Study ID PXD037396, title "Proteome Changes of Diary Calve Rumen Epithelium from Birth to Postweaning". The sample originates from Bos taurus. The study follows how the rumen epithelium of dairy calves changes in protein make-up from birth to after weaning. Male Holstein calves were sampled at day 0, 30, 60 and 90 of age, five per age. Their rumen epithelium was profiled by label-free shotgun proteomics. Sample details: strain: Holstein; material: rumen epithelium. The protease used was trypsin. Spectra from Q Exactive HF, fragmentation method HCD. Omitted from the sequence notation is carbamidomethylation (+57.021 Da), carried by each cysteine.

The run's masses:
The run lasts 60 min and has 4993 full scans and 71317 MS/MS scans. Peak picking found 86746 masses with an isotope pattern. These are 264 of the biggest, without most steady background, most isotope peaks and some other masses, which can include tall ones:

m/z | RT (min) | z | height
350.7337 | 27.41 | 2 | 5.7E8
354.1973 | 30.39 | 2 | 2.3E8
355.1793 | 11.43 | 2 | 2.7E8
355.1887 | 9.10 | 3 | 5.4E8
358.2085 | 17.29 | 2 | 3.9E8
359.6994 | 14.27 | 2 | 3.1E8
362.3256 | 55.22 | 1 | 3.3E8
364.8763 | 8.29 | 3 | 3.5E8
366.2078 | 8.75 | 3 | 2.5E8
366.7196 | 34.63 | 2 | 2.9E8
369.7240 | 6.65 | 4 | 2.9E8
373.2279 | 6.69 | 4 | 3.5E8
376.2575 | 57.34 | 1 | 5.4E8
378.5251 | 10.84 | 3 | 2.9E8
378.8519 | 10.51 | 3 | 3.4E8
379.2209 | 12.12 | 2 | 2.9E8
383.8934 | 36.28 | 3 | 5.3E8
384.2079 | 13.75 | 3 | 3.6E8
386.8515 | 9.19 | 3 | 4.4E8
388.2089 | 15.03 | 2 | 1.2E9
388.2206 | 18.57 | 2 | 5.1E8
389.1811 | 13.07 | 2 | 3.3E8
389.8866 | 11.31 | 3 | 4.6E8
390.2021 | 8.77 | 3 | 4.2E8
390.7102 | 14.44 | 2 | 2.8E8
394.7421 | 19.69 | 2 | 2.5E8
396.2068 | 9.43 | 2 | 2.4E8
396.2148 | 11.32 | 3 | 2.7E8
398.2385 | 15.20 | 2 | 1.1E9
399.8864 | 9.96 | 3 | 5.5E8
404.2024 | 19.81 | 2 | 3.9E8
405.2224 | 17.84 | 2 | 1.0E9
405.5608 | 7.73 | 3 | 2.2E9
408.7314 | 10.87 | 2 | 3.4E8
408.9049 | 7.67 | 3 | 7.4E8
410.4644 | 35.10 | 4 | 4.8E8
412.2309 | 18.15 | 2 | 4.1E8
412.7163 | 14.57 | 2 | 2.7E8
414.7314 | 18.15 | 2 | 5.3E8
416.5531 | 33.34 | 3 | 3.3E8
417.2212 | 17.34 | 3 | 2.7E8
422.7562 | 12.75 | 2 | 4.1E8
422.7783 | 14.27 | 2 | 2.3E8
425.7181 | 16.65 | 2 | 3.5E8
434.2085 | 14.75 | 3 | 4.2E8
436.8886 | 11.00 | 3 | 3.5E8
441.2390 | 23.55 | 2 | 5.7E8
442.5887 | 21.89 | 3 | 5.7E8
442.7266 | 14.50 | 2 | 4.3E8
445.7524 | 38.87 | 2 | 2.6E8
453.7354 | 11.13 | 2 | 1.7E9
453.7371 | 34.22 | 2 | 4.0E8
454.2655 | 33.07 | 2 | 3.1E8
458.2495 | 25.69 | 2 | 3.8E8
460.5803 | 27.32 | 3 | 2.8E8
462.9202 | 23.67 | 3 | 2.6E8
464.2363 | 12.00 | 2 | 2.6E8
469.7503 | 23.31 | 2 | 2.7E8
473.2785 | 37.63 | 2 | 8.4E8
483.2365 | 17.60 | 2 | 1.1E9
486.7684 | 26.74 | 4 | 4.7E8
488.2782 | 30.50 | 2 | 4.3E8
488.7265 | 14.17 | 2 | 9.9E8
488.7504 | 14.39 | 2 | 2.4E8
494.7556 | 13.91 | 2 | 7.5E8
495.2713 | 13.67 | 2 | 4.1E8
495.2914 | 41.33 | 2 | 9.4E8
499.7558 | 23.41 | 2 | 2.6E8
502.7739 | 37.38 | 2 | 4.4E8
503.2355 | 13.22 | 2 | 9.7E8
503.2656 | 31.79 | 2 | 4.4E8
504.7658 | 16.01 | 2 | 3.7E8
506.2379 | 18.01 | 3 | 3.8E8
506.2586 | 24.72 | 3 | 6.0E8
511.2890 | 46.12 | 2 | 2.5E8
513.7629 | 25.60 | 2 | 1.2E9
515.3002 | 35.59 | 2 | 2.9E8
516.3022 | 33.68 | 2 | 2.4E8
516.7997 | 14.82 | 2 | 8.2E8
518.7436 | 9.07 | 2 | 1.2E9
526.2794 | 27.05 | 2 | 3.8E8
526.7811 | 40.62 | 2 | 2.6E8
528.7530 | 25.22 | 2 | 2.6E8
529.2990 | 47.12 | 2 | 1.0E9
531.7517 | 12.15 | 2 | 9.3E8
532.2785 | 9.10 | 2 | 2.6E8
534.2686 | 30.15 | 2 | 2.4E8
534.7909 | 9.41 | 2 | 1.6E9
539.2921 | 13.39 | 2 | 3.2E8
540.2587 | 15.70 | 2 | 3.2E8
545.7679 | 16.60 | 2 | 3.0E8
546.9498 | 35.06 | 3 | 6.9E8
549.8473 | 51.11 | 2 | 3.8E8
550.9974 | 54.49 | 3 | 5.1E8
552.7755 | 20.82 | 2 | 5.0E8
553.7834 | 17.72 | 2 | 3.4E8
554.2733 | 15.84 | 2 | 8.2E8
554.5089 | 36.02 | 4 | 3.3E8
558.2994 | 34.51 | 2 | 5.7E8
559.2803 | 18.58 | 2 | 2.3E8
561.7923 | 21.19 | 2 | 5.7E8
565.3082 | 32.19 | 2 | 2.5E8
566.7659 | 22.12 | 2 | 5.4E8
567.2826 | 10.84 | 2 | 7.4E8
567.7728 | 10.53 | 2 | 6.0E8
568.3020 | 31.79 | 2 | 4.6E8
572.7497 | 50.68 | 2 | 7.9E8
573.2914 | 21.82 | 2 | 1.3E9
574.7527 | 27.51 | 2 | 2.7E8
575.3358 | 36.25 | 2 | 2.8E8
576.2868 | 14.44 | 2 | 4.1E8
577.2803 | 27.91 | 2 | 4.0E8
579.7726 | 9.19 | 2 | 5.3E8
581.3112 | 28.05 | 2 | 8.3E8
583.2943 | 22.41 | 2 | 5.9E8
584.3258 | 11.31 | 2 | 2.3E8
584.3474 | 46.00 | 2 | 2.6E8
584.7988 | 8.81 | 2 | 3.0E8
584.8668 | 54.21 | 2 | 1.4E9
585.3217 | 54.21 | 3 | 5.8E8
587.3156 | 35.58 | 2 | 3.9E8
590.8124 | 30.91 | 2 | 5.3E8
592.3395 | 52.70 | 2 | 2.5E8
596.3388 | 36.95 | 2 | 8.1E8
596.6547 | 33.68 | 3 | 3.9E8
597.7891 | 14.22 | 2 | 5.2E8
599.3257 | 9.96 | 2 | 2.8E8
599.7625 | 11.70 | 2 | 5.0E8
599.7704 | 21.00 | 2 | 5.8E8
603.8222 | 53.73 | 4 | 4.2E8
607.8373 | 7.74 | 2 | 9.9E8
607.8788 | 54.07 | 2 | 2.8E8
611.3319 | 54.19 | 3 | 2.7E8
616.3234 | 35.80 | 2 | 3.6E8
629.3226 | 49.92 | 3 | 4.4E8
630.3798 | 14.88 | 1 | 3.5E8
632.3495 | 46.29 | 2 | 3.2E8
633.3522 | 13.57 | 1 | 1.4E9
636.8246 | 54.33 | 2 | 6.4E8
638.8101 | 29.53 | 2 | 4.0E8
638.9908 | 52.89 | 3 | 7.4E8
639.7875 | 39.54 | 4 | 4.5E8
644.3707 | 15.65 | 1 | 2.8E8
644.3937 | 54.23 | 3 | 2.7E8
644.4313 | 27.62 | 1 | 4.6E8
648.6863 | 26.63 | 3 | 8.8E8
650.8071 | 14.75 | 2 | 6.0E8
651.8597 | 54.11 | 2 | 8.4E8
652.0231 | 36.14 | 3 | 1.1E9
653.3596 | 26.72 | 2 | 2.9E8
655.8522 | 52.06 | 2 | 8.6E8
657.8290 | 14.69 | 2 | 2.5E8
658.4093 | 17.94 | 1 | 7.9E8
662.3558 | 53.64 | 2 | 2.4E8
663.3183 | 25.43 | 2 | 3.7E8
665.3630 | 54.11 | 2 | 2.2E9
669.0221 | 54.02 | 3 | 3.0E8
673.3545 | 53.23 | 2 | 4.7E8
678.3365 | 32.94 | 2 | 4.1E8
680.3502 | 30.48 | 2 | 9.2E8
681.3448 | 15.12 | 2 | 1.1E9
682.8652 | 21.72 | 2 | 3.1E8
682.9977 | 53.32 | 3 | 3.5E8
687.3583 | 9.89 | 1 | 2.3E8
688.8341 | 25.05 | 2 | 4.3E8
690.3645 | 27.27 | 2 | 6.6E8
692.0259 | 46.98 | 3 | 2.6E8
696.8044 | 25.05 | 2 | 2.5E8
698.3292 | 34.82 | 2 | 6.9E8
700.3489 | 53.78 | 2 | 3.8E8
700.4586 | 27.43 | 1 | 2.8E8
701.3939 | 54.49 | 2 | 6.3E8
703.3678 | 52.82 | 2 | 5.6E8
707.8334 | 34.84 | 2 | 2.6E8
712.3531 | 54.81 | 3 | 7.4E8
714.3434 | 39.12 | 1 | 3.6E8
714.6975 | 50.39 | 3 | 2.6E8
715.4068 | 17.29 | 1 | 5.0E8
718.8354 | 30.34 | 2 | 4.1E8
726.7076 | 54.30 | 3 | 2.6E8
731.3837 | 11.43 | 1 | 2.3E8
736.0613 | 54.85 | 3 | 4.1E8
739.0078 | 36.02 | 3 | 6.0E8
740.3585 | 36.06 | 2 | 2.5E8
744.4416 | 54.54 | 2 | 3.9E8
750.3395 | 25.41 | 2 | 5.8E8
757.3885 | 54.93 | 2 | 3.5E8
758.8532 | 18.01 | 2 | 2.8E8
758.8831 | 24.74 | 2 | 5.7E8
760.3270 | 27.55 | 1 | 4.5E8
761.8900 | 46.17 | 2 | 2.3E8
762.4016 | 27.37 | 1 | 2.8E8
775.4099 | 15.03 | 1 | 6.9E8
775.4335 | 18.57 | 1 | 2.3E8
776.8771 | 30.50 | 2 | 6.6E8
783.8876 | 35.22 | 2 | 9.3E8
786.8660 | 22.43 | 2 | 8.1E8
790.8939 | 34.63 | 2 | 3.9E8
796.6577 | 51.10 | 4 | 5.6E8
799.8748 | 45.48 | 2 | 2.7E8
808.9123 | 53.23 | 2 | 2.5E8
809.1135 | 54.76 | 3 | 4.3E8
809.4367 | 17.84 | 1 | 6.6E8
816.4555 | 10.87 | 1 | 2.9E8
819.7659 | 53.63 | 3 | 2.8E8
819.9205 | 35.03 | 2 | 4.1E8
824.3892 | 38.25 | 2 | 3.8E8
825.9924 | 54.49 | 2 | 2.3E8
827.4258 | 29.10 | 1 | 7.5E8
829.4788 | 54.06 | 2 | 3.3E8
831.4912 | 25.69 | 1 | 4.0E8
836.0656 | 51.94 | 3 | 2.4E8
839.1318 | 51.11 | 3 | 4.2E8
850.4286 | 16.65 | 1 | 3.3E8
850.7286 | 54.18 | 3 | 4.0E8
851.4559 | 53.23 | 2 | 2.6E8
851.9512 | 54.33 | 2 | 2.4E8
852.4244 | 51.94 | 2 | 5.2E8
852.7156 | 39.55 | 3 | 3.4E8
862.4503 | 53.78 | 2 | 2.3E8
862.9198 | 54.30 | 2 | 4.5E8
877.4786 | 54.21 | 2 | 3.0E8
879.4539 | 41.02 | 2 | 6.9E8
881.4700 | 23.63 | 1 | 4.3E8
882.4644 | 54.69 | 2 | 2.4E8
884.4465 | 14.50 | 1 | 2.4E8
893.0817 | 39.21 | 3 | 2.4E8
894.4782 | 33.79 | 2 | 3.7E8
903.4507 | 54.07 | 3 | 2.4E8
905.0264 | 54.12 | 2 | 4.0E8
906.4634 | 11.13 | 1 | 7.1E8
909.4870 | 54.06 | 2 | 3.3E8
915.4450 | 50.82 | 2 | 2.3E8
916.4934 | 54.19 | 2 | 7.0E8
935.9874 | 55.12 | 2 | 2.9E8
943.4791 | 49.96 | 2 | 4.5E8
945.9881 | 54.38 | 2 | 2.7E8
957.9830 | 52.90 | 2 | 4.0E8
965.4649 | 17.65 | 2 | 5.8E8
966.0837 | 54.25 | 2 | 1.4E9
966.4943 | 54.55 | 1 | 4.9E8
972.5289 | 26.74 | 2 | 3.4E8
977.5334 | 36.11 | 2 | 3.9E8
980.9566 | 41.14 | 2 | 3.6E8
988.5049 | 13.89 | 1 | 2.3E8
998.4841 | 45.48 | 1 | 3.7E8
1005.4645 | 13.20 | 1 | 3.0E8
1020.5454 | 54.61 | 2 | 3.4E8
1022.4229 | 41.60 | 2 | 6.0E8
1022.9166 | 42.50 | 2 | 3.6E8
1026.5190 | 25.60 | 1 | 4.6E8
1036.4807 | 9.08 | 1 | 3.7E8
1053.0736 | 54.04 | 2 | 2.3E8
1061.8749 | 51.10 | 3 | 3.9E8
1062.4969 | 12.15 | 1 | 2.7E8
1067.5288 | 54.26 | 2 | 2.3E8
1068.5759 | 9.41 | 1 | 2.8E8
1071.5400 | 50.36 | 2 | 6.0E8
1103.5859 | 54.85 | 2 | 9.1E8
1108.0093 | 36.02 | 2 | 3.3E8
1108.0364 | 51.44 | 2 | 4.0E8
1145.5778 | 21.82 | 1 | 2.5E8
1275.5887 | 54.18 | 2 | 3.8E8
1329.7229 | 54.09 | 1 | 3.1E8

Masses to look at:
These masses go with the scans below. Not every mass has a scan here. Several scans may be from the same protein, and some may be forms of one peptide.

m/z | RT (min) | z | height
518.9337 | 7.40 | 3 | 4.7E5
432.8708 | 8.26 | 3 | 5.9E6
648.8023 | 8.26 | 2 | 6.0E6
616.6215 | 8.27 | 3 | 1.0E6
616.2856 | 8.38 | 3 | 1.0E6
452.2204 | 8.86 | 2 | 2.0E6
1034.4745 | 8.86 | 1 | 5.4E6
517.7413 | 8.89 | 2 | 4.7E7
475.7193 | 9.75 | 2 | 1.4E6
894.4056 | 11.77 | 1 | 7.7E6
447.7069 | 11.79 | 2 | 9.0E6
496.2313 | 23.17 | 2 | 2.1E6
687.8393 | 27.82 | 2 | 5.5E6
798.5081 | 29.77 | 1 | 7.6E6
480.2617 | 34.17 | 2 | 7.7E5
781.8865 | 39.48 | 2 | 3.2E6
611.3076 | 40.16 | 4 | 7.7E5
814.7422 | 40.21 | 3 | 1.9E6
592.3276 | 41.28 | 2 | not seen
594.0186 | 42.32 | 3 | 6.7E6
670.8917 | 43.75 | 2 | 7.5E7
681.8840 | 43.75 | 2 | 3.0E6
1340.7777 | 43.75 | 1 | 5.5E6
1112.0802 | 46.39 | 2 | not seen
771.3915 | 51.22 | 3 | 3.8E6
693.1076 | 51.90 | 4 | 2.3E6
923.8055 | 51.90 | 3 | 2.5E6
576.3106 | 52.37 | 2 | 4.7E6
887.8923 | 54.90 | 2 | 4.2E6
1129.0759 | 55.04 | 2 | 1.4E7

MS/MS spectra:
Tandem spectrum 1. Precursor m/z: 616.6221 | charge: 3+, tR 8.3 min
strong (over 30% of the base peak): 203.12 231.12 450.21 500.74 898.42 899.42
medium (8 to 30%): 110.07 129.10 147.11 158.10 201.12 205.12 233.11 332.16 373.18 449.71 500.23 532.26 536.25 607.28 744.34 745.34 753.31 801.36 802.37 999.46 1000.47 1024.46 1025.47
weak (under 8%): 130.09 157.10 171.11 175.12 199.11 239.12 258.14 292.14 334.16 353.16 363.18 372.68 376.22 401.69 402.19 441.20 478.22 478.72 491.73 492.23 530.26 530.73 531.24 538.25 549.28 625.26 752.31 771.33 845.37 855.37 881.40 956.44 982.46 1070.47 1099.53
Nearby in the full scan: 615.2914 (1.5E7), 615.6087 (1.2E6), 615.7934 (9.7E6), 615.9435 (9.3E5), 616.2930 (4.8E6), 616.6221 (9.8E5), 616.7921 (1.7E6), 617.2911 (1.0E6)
Proposed peptide: HTNPVVEN[+0.9840]GQTHPCQK as its M+1 isotope, probability 85%
Fragment matches: y1 at 147.11, y4 at 532.26, y7 at 898.42, y7(2+) at 449.71, y8(2+) at 478.22, y9 at 1070.47, b2 at 239.12, b3 at 353.16, b4 at 450.21, b5 at 549.28, y1-18 at 129.10, y1-17 at 130.09, y2-17 at 258.14, y7-17 at 881.40, y7-17(2+) at 441.20, b10-18(2+) at 530.26, b10-17(2+) at 530.73, imm. H at 110.07, y8(2+) isotope at 478.72, y7 isotope at 899.42

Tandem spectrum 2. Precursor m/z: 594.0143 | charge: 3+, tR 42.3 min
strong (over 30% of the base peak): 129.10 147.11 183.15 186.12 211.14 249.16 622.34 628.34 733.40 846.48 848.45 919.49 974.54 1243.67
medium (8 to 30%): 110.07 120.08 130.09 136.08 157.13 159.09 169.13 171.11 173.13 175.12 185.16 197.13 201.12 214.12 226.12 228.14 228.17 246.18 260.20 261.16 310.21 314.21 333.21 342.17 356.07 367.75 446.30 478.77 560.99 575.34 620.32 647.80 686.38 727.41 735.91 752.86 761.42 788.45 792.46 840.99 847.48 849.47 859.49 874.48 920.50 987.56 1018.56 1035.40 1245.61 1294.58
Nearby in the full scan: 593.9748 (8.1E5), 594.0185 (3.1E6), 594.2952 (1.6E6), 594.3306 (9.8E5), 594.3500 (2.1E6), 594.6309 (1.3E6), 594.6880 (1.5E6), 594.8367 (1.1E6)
Proposed peptide: VPIVKPQVASWELSVK, probability 99%
Fragment matches: y1 at 147.11, y2 at 246.18, y3 at 333.21, y4 at 446.30, y5 at 575.34, y6 at 761.42, y7 at 848.45, y8 at 919.49, y9 at 1018.56, y11 at 1243.67, y11(2+) at 622.34, y12(2+) at 686.38, y13(2+) at 735.91, y14(2+) at 792.46, y15(2+) at 840.99, y15(3+) at 560.99, b2 at 197.13, b3 at 310.21, y1-18 at 129.10, y1-17 at 130.09, y2-18 at 228.17, y13-17(2+) at 727.41, a2 at 169.13, imm. W at 159.09
Probably co-isolated: NVQILNMVTR/2 at m/z 594.33, with y1 at 175.12, b2 at 214.12, b3 at 342.17, y5 at 620.32, y6 at 733.40, y7 at 846.48, y8 at 974.54

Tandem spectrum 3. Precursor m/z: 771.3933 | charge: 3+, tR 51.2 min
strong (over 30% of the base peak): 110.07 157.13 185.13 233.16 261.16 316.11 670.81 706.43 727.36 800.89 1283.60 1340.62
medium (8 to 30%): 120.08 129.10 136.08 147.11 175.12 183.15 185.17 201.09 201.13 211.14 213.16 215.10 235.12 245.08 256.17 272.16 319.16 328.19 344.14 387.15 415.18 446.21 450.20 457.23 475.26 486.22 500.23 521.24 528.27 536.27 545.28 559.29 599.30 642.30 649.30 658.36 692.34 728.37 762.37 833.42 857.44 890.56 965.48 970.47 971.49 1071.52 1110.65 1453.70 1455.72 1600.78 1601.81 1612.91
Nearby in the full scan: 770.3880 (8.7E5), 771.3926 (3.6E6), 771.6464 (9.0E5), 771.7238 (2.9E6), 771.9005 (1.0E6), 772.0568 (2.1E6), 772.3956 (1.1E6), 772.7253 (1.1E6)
Proposed peptide: LAAEDVIFIGPDTHAIQAMGDK, probability 99%
Fragment matches: y1 at 147.11, y3 at 319.16, y4 at 450.20, y5 at 521.24, y6 at 649.30, y7 at 762.37, y8 at 833.42, y9 at 970.47, y10 at 1071.52, y10(2+) at 536.27, y12 at 1283.60, y12(2+) at 642.30, y13 at 1340.62, y13(2+) at 670.81, y14 at 1453.70, y14(2+) at 727.36, y15 at 1600.78, y15(2+) at 800.89, y16(2+) at 857.44, b2 at 185.13, b3 at 256.17, b5 at 500.23, b6 at 599.30, y1-18 at 129.10, a2 at 157.13, internal AE at 201.09, internal IF-28 at 233.16, internal ED at 245.08, internal IF at 261.16, internal AED at 316.11, internal DVI at 328.19, internal EDV at 344.14, internal AAED at 387.15, internal AEDV at 415.18, internal DVIF at 475.26, imm. H at 110.07, imm. F at 120.08

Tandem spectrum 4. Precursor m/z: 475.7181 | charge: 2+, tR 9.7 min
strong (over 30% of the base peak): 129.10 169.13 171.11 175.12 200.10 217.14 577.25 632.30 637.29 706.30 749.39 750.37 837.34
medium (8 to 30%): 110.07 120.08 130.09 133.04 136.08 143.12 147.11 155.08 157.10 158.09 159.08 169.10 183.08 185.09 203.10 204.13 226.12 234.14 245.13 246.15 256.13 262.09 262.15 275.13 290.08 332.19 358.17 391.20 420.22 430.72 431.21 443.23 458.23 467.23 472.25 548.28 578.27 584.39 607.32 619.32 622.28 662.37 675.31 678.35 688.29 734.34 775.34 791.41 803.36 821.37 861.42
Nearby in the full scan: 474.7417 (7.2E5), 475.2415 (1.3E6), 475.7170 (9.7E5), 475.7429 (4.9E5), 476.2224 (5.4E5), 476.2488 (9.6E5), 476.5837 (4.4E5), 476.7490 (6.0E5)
Proposed peptide: LMEGEESR, probability 99%
Fragment matches: y1 at 175.12, y2 at 262.15, y3 at 391.20, y5 at 577.25, y6 at 706.30, y7 at 837.34, b2 at 245.13, y1-17 at 158.09, y6-18 at 688.29, a2 at 217.14

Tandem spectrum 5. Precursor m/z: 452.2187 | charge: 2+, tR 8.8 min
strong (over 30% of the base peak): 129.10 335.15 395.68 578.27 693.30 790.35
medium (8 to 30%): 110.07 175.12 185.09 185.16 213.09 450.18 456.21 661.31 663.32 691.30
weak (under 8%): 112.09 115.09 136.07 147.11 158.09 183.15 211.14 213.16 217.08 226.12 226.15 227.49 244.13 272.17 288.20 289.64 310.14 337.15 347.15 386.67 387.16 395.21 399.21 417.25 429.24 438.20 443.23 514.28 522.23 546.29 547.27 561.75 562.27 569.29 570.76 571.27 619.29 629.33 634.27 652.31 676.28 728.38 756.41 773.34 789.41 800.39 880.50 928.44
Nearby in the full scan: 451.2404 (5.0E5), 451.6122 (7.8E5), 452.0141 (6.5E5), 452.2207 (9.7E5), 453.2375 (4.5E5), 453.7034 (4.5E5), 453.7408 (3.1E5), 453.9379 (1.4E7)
Proposed peptide: LPDKDCR, probability 99%
Fragment matches: y1 at 175.12, y2 at 335.15, y3 at 450.18, y4 at 578.27, y4(2+) at 289.64, y5 at 693.30, y5(2+) at 347.15, y6 at 790.35, y6(2+) at 395.68, b2 at 211.14, b5 at 569.29, y1-17 at 158.09, y5-17 at 676.28, y6-18(2+) at 386.67, a2 at 183.15, internal PD-28 at 185.09, internal PD at 213.09, internal PDKD at 456.21, imm. R-17 at 112.09

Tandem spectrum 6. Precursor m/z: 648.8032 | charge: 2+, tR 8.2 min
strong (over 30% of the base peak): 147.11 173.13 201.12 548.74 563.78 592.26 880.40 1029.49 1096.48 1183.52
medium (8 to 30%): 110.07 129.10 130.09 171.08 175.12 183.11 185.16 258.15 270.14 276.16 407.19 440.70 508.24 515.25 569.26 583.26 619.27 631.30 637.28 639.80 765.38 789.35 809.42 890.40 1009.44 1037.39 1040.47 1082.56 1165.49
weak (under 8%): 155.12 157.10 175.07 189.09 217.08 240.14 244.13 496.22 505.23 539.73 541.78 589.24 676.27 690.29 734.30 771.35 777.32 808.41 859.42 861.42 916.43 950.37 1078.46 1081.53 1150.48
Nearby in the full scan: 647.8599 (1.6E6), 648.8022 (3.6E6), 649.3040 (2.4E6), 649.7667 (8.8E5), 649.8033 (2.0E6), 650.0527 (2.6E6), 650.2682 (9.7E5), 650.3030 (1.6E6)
Proposed peptide: LSSEDKETMEK, probability 99%
Fragment matches: y1 at 147.11, y2 at 276.16, y3 at 407.19, y4 at 508.24, y5 at 637.28, y6 at 765.38, y7 at 880.40, y7(2+) at 440.70, y8 at 1009.44, y8(2+) at 505.23, y9 at 1096.48, y9(2+) at 548.74, y10 at 1183.52, y10(2+) at 592.26, b2 at 201.12, b7 at 789.35, b8 at 890.40, b10 at 1150.48, y1-18 at 129.10, y1-17 at 130.09, y2-18 at 258.15, y5-18 at 619.27, y8-18(2+) at 496.22, y9-18 at 1078.46, y9-18(2+) at 539.73, y10-18 at 1165.49, y10-18(2+) at 583.26, b2-18 at 183.11, b3-18 at 270.14, b7-18 at 771.35, a2 at 173.13, precursor-18(2+) at 639.80, internal SS at 175.07, internal SE-28 at 189.09, internal SE at 217.08, internal DK at 244.13

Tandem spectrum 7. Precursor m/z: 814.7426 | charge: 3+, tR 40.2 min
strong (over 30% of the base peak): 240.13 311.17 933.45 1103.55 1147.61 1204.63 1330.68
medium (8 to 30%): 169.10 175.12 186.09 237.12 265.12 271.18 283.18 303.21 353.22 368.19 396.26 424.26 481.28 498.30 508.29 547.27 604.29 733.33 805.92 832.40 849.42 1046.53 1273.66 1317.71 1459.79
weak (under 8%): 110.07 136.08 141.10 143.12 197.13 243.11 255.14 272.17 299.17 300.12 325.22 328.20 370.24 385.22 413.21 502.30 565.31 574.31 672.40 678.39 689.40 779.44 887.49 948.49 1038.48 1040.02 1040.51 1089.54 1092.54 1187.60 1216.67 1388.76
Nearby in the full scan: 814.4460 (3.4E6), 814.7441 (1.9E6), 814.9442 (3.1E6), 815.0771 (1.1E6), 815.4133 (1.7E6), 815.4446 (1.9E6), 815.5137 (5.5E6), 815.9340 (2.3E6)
Proposed peptide: TYVSLTHIGSGAYGSVCSAIDKR, probability 90%
Fragment matches: y1 at 175.12, y2 at 303.21, y6 at 689.40, y7 at 849.42, y8 at 948.49, y10 at 1092.54, y20(2+) at 1040.02, b2 at 265.12, b12 at 1187.60, y7-17 at 832.40, a2 at 237.12, imm. H at 110.07, imm. Y at 136.08
Probably co-isolated: APAAIGPYSQAVLVDR/2 at m/z 814.43, with b2 at 169.10, b3 at 240.13, b4 at 311.17, b5 at 424.26, b6 at 481.28, y4 at 502.30, y6 at 672.40, y8 at 887.49, y10 at 1147.61, y11 at 1204.63, y12 at 1317.71, y13 at 1388.76, y14 at 1459.79

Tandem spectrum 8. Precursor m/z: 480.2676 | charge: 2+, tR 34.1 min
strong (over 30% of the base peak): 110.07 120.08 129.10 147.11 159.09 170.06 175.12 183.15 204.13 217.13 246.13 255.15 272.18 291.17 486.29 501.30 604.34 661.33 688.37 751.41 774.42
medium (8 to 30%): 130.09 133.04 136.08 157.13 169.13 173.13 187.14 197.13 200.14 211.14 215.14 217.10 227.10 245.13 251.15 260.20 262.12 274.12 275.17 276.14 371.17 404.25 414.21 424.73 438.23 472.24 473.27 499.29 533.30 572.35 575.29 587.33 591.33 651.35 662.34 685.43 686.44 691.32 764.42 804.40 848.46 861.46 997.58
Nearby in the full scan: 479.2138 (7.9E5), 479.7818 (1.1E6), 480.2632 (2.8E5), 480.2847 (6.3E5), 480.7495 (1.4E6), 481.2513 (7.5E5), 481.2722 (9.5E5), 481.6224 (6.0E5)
Proposed peptide: KGLCLSPGK, probability 95%
Fragment matches: y1 at 147.11, y2 at 204.13, y5 at 501.30, y6 at 661.33, y7 at 774.42, y1-18 at 129.10, y1-17 at 130.09, imm. C(cam) at 133.04

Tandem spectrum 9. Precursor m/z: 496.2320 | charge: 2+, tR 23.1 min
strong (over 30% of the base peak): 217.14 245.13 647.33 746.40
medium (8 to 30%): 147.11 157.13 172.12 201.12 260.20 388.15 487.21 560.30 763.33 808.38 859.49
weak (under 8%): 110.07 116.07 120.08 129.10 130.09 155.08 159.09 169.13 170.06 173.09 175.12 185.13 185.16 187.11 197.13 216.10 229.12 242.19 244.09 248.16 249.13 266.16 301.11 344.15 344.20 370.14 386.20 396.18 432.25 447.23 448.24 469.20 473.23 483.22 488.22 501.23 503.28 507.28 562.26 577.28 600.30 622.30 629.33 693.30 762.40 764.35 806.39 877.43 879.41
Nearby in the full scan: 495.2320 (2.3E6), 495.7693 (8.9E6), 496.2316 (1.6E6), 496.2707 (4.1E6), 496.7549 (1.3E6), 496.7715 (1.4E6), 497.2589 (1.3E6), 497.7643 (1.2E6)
Proposed peptide: DLDAECLR, probability 90%
Fragment matches: y1 at 175.12, y3 at 448.24, y4 at 577.28, y6 at 763.33, b2 at 229.12, b3 at 344.15, a2 at 201.12
Probably co-isolated: MLVSGAGDIK/2 at m/z 495.77, with y1 at 147.11, b2 at 245.13, y2 at 260.20, b3 at 344.20, y4 at 432.25, y5 at 503.28, y6 at 560.30, y7 at 647.33, y8 at 746.40, y9 at 859.49

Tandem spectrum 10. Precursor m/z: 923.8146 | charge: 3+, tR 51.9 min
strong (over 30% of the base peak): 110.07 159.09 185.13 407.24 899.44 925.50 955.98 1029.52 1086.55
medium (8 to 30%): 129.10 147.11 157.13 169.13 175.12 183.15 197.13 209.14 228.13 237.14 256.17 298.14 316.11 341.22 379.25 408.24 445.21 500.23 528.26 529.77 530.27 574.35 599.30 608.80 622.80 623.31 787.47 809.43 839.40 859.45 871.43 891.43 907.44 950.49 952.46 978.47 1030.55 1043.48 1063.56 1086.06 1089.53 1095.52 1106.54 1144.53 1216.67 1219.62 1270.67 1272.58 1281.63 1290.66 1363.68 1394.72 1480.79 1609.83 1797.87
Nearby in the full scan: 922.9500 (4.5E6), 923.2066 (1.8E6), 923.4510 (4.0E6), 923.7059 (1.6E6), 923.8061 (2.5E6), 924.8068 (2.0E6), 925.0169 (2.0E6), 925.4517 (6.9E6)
Compared with scan 3, the neutral mass is about 457.26 Da heavier. The peaks in common include scan 3's b2, b3, b5, b6 and y1. Shifted by that mass, divided by the ion's charge: that scan's y6 to 1106.54 (y10 here), y7 to 1219.62 (y11 here), y8 to 1290.66 (y12 here), y13 to 1797.87 (y17 here), y13(2+) to 899.44 (y17(2+) here).
Proposed peptide: LAAEDVIFIGPDTHAIQAMGDKIESK, probability 90%
Fragment matches: y1 at 147.11, y9 at 978.47, y10 at 1106.54, y11 at 1219.62, y12 at 1290.66, y17 at 1797.87, y17(2+) at 899.44, y18(2+) at 955.98, y19(2+) at 1029.52, y20(2+) at 1086.06, b2 at 185.13, b3 at 256.17, b5 at 500.23, b6 at 599.30, b8 at 859.45, y1-18 at 129.10, y10-17 at 1089.53, a2 at 157.13, internal AED at 316.11, imm. H at 110.07

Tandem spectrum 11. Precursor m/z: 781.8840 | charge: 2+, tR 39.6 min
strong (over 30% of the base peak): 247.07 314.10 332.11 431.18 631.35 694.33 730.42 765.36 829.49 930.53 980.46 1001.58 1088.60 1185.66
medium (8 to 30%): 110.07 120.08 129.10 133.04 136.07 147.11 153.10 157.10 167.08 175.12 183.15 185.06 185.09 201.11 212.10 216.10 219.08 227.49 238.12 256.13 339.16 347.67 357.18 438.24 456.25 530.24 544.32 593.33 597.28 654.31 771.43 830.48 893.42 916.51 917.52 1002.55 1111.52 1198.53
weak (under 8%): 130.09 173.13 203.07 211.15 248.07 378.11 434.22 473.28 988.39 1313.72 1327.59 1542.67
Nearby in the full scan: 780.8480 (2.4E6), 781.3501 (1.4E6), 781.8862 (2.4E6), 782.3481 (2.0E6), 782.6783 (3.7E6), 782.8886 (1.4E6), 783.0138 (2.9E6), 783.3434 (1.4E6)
Proposed peptide: MDMPSATVVSAVQAR, probability 99%
Fragment matches: y1 at 175.12, y4 at 473.28, y5 at 544.32, y6 at 631.35, y7 at 730.42, y8 at 829.49, y9 at 930.53, y10 at 1001.58, y11 at 1088.60, y12 at 1185.66, y12(2+) at 593.33, b2 at 247.07, b3 at 378.11, a2 at 219.08, internal PS-28 at 157.10, internal PS-18 at 167.08, internal PS at 185.09, internal PSA-18 at 238.12, internal PSA at 256.13, internal PSAT at 357.18, internal PSATV at 456.25

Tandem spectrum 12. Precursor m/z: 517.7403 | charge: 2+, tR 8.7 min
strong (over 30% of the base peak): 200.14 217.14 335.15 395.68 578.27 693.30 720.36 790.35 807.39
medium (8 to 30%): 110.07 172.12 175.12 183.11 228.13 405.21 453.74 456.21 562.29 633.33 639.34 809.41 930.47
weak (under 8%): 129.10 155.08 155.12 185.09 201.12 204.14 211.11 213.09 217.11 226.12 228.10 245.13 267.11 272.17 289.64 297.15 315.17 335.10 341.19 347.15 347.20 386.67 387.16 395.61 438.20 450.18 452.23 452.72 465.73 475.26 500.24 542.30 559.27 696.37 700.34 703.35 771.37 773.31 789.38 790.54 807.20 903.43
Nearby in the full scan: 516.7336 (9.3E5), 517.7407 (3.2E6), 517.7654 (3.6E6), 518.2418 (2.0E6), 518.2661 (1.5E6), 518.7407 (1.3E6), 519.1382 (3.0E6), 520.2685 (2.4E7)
Against scan 5, the neutral mass is about 131.04 Da heavier. The peaks in common include that scan's y2, y3, y4, y4(2+), y5, y5(2+), y6 and y6(2+).
Proposed peptide: MLPDKDCR, probability 99%
Fragment matches: y1 at 175.12, y2 at 335.15, y3 at 450.18, y4 at 578.27, y4(2+) at 289.64, y5 at 693.30, y5(2+) at 347.15, y6 at 790.35, y6(2+) at 395.68, y7 at 903.43, y7(2+) at 452.23, b2 at 245.13, y6-18(2+) at 386.67, y6-17(2+) at 387.16, a2 at 217.14, internal PD-28 at 185.09, internal PD at 213.09, internal PDKD at 456.21

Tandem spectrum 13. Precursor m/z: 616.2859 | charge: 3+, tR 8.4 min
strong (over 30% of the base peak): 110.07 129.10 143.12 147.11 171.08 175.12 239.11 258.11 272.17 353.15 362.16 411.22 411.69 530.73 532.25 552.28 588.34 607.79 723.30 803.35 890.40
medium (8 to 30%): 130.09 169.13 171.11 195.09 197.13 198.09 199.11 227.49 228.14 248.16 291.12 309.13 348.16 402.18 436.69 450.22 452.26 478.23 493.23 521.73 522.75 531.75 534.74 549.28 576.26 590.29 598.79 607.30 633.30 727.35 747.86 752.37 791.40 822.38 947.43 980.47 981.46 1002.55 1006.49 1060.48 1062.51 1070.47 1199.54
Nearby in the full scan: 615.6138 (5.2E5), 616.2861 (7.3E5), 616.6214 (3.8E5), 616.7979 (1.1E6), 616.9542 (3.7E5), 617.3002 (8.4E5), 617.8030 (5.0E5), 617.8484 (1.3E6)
Proposed peptide: HTNPVVEN[+0.9840]GQTHPCQK, probability 98%
Fragment matches: y1 at 147.11, y4 at 532.25, y8(2+) at 478.23, y9 at 1070.47, y13(2+) at 747.86, b2 at 239.11, b3 at 353.15, b4 at 450.22, b5 at 549.28, y1-18 at 129.10, y1-17 at 130.09, b10-17 at 1060.48, b10-17(2+) at 530.73, imm. H at 110.07

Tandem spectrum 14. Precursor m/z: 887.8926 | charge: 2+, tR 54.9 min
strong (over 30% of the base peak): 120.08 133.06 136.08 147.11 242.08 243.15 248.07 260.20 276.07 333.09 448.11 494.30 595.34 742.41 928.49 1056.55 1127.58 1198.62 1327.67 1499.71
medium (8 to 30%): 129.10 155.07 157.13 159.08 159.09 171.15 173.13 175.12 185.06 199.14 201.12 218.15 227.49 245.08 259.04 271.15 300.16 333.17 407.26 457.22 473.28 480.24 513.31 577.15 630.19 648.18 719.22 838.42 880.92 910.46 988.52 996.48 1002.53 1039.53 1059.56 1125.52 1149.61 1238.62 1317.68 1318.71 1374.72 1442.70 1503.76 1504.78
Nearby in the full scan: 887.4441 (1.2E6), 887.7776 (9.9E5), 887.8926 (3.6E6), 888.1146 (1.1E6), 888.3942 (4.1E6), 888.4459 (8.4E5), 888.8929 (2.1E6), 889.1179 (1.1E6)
Proposed peptide: DCGDEAAQWFTSFLK, probability 99%
Fragment matches: y1 at 147.11, y2 at 260.20, y3 at 407.26, y4 at 494.30, y5 at 595.34, y6 at 742.41, y7 at 928.49, y8 at 1056.55, y9 at 1127.58, y10 at 1198.62, y11 at 1327.67, y12 at 1442.70, y13 at 1499.71, b2 at 276.07, b3 at 333.09, b4 at 448.11, b5 at 577.15, b6 at 648.18, b7 at 719.22, y1-18 at 129.10, y8-17 at 1039.53, b6-18 at 630.19, a2 at 248.07, internal DE at 245.08, internal AAQW at 457.22, imm. F at 120.08, imm. W at 159.09
Probably co-isolated: SLSNAINASTGEYLLESANMLFGEK/3 at m/z 887.11, with b2 at 201.12, y3 at 333.17, y4 at 480.24, y7 at 838.42, y9 at 996.48, y10 at 1125.52

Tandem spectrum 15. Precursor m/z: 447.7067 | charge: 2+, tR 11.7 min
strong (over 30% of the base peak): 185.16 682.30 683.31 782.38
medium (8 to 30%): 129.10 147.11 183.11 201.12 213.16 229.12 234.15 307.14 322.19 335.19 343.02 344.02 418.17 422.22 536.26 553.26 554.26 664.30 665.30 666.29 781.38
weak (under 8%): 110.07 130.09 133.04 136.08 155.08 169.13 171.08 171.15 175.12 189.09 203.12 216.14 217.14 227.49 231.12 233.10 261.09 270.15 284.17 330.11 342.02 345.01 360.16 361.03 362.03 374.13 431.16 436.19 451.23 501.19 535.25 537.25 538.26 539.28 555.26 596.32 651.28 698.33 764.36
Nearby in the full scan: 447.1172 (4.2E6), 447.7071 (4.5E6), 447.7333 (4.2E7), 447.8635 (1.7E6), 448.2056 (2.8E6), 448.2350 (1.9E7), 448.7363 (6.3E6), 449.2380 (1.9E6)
Proposed peptide: EVMVECK, probability 90%
Fragment matches: y1 at 147.11, y2 at 307.14, y3 at 436.19, y4 at 535.25, y5 at 666.29, b2 at 229.12, b3 at 360.16, y1-18 at 129.10, y1-17 at 130.09, y3-18 at 418.17, a2 at 201.12, imm. C(cam) at 133.04
Probably co-isolated: IVEMSTSK/2 at m/z 447.73, with b2 at 213.16, y2 at 234.15, y3 at 335.19, y4 at 422.22, y5 at 553.26, y6 at 682.30

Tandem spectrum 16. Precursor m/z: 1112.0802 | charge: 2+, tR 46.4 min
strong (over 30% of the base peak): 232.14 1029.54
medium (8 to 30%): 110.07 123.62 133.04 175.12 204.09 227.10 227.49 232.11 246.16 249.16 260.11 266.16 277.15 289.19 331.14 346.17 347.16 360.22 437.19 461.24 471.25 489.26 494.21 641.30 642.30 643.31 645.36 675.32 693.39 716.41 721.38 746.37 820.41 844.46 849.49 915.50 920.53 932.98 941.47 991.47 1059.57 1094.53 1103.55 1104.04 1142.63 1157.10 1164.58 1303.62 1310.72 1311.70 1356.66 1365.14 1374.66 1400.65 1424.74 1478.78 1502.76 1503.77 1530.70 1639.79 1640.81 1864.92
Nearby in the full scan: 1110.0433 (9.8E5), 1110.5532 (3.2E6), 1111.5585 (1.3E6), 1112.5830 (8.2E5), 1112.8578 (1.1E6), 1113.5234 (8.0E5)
Proposed peptide: VLEELHKAEDSLLAADEAAAK, probability 99%
Fragment matches: y3 at 289.19, y4 at 360.22, y5 at 489.26, y7 at 675.32, y8 at 746.37, y11 at 1059.57, y13 at 1303.62, y14 at 1374.66, y15 at 1502.76, y16 at 1639.79, y16(2+) at 820.41, y18(2+) at 941.47, b4 at 471.25, b6 at 721.38, b7 at 849.49, b8 at 920.53, b10 at 1164.58, y13-18(2+) at 643.31, y14-18 at 1356.66, y18-17 at 1864.92, y18-17(2+) at 932.98, a6 at 693.39, precursor-17(2+) at 1103.55, imm. H at 110.07, y15 isotope at 1503.77
Probably co-isolated: IYCVACQELDSDVDKDNPALNAQAALSQAR/3 at m/z 1112.53, with y1 at 175.12, y2 at 246.16, b2 at 277.15, b3 at 437.19, y4 at 461.24, y8 at 844.46, y10 at 1029.54

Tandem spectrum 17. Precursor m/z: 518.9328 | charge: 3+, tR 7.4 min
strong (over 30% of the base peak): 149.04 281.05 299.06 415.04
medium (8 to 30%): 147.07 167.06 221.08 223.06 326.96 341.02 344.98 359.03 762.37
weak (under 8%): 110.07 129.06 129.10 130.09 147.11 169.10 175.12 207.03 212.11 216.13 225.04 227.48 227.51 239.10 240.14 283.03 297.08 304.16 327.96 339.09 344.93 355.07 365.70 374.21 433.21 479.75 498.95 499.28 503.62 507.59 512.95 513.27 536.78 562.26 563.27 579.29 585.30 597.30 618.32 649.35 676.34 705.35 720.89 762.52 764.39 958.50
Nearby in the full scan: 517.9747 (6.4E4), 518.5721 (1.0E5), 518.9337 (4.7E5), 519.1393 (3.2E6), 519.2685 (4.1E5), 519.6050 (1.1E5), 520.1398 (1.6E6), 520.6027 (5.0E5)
Proposed peptide: EQKPNPVGSGKEER, probability 90%
Fragment matches: y1 at 175.12, y2 at 304.16, y3 at 433.21, y5 at 618.32, y6 at 705.35, y7 at 762.37, y9 at 958.50, y9(2+) at 479.75, y10(2+) at 536.78, y11(2+) at 585.30, y12(2+) at 649.35, b5 at 597.30, b5-18 at 579.29, b6-18 at 676.34

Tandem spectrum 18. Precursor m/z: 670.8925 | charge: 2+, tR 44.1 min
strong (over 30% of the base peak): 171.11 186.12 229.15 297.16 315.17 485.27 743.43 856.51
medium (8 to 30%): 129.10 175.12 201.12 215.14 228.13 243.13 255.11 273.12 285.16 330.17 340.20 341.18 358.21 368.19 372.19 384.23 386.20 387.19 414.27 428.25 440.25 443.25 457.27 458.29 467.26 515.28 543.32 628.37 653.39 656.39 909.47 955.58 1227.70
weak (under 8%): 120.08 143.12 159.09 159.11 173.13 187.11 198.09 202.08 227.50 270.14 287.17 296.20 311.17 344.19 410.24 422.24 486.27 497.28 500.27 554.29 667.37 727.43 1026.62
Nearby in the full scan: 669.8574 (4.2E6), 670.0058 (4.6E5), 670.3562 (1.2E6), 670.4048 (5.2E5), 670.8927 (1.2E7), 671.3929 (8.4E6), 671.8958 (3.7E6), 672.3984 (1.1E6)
Proposed peptide: LGGSAVISLEGKPL, probability 99%
Fragment matches: y2 at 229.15, y4 at 414.27, y5 at 543.32, y6 at 656.39, y7 at 743.43, y8 at 856.51, y9 at 955.58, y10 at 1026.62, y13 at 1227.70, b2 at 171.11, b3 at 228.13, b4 at 315.17, b5 at 386.20, b6 at 485.27, b4-18 at 297.16, b5-18 at 368.19, b6-18 at 467.26, b8-18 at 667.37, a2 at 143.12, a4 at 287.17, a5 at 358.21, a6 at 457.27, internal IS-28 at 173.13, internal GK at 186.12, internal IS at 201.12, internal GGS at 202.08, internal LE-28 at 215.14, internal LE at 243.13, internal GGSA at 273.12, internal SLE at 330.17, internal SLEG at 387.19, internal LEGK at 428.25, internal ISLE at 443.25

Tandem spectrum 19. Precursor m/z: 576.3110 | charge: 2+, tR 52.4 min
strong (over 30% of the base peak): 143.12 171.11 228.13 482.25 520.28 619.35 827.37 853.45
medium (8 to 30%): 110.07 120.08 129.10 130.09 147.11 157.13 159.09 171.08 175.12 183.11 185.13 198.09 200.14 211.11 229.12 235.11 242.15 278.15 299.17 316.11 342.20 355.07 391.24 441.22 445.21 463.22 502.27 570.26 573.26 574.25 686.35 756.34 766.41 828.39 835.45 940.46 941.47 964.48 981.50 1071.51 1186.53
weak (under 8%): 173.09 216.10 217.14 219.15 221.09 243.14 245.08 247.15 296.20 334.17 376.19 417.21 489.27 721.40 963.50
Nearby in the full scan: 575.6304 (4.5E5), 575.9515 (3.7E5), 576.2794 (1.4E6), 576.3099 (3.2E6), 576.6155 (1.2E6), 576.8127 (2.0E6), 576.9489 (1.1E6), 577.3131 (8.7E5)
Proposed peptide: GLQSFVELMK, probability 99%
Fragment matches: y1 at 147.11, y2 at 278.15, y3 at 391.24, y4 at 520.28, y5 at 619.35, y6 at 766.41, y7 at 853.45, y8 at 981.50, b2 at 171.11, b3 at 299.17, y1-18 at 129.10, y1-17 at 130.09, y4-18 at 502.27, y8-18 at 963.50, y8-17 at 964.48, y8-18(2+) at 482.25, a2 at 143.12, internal FV-28 at 219.15, internal VE at 229.12, internal SF at 235.11, internal LQ at 242.15, internal FV at 247.15, internal SFV at 334.17, internal VEL at 342.20, internal FVE at 376.19, internal SFVE at 463.22, internal FVEL at 489.27, imm. F at 120.08

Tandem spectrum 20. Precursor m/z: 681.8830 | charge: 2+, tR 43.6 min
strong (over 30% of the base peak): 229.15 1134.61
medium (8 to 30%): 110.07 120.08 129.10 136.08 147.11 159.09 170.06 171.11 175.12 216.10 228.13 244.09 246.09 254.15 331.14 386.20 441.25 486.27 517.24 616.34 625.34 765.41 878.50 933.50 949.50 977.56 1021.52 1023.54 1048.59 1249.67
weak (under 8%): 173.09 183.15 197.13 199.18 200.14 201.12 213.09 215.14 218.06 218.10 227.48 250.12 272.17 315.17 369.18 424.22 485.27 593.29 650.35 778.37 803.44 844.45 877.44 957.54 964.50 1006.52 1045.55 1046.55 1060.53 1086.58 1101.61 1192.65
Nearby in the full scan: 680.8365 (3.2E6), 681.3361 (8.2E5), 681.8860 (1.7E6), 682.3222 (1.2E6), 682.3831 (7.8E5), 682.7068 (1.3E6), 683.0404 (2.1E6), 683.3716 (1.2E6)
Relative to scan 18, the neutral mass is about 21.98 Da heavier. Shared peaks include that scan's b2, b3, b4, b5, b6 and y2. Shifted by that mass: that scan's y7 to 765.41, y8 to 878.50, y9 to 977.56, y10 to 1048.59, y13 to 1249.67.
Proposed peptide: LGGSAVISLEGKPL with a sodium ion in place of a proton (+21.982 Da) (unlocalised), probability 90%
Fragment matches: y2 at 229.15, y7 at 765.41, y8 at 878.50, y9 at 977.56, y10 at 1048.59, y12 at 1192.65, y13 at 1249.67, y13(2+) at 625.34, b2 at 171.11, b3 at 228.13, b4 at 315.17, b5 at 386.20, b6 at 485.27, b10 at 949.50, b11 at 1006.52, b12 at 1134.61, b13(2+) at 616.34, a3 at 200.14, internal IS at 201.12

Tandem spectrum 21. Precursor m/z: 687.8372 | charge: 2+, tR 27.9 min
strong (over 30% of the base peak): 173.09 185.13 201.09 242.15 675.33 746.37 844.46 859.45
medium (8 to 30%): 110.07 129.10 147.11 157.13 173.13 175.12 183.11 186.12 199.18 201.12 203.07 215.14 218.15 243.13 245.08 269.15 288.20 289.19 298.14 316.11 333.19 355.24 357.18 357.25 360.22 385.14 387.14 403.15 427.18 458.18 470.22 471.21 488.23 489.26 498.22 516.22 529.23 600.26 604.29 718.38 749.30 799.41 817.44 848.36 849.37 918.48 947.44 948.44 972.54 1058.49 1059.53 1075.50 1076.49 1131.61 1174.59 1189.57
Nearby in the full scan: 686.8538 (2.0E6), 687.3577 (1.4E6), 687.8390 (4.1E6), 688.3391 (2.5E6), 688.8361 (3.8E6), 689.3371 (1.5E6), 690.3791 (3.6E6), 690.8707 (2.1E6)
Relative to scan 16, this peptide measures about 848.49 Da lighter. Shared peaks include scan 16's y3, y4, y5, y7 and y8.
Proposed peptide: AEDSLLAADEAAAK, probability 99%
Fragment matches: y1 at 147.11, y2 at 218.15, y3 at 289.19, y4 at 360.22, y5 at 489.26, y6 at 604.29, y7 at 675.33, y8 at 746.37, y9 at 859.45, y10 at 972.54, y12 at 1174.59, b2 at 201.09, b3 at 316.11, b4 at 403.15, b5 at 516.22, y1-18 at 129.10, y2-17 at 201.12, b4-18 at 385.14, b5-18 at 498.22, a2 at 173.09, a5 at 488.23, internal LA-28 at 157.13, internal LA at 185.13, internal DS at 203.07, internal ED at 245.08

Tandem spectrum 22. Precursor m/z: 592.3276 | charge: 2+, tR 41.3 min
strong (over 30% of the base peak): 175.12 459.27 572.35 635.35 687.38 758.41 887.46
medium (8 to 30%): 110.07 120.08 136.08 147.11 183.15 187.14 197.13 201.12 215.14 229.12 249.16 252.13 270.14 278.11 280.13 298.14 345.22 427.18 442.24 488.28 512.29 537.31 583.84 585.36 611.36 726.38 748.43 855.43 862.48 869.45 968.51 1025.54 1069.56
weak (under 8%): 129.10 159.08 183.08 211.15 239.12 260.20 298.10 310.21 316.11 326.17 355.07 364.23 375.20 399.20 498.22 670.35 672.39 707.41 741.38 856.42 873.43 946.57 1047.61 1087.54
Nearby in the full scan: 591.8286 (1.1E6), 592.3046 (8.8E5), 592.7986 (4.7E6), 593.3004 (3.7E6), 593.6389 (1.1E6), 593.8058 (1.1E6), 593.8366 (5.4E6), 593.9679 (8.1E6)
Proposed peptide: ITLEDVISHR as its M+1 isotope, probability 90%
Fragment matches: y1 at 175.12, y3 at 399.20, y4 at 512.29, y5 at 611.36, y6 at 726.38, y7 at 855.43, y8 at 968.51, y9 at 1069.56, b2 at 215.14, b2-18 at 197.13, b3-18 at 310.21, a2 at 187.14, imm. H at 110.07

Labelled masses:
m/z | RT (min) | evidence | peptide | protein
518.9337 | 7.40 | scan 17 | EQKPNPVGSGKEER | LARP4B
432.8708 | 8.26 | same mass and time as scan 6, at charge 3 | LSSEDKETMEK | HSPA5
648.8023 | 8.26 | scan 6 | LSSEDKETMEK | HSPA5
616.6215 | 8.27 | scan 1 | HTNPVVEN[+0.9840]GQTHPCQK as its M+1 isotope | TNPO3
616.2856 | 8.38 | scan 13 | HTNPVVEN[+0.9840]GQTHPCQK | TNPO3
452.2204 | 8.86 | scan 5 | LPDKDCR | CFL1
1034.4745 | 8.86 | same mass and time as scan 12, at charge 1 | MLPDKDCR | CFL1
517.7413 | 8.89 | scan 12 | MLPDKDCR | CFL1
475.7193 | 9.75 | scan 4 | LMEGEESR | KRT80 (or a close relative)
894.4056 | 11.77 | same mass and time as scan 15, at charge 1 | EVMVECK | ATP1B3
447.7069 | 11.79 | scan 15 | EVMVECK | ATP1B3
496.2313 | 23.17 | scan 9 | DLDAECLR | KRT80 (or a close relative)
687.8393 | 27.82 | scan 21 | AEDSLLAADEAAAK | TPM1
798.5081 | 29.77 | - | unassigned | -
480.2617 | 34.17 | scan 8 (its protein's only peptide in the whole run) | KGLCLSPGK | ZNF112 (rests on one peptide)
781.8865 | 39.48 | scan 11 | MDMPSATVVSAVQAR | KRT80 (or a close relative)
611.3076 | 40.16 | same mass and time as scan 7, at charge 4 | TYVSLTHIGSGAYGSVCSAIDKR | MAPK13
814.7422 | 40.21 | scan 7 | TYVSLTHIGSGAYGSVCSAIDKR | MAPK13
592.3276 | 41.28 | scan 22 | ITLEDVISHR as its M+1 isotope | IQGAP2
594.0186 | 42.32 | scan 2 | VPIVKPQVASWELSVK | PCCA
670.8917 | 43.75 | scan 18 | LGGSAVISLEGKPL | CFL1
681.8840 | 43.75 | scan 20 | LGGSAVISLEGKPL with a sodium ion in place of a proton (+21.982 Da); the site is not settled | CFL1
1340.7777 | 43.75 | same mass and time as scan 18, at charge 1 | LGGSAVISLEGKPL | CFL1
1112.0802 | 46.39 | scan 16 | VLEELHKAEDSLLAADEAAAK | TPM1
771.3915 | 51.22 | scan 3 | LAAEDVIFIGPDTHAIQAMGDK | PCCA
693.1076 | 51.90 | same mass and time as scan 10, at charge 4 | LAAEDVIFIGPDTHAIQAMGDKIESK | PCCA
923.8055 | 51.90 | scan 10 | LAAEDVIFIGPDTHAIQAMGDKIESK | PCCA
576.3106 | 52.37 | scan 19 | GLQSFVELMK | KRT80 (or a close relative)
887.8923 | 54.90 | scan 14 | DCGDEAAQWFTSFLK | MTARC2
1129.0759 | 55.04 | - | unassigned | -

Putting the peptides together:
- Scans 2, 3 and 10: 3 peptides of Propionyl-CoA carboxylase alpha chain, mitochondrial (PCCA, A0A3Q1LYL5). These scans cover residues 156-181 and 551-566 of its 750 residues.
- Scans 4, 9, 11 and 19: 4 peptides of Keratin, type II cytoskeletal 80 (KRT80, A0JND2). These scans cover residues 191-198, 208-217 and 386-408 of its 422 residues.
- Scans 5, 12, 18 and 20: 3 peptides of Cofilin-1 (CFL1, Q5E9F7). These scans cover residues 74-81 and 153-166 of its 166 residues.
- Scans 16 and 21: 2 peptides of Tropomyosin 1 (TPM1, A0A3Q1LPQ6). These scans cover residues 92-112 of its 368 residues.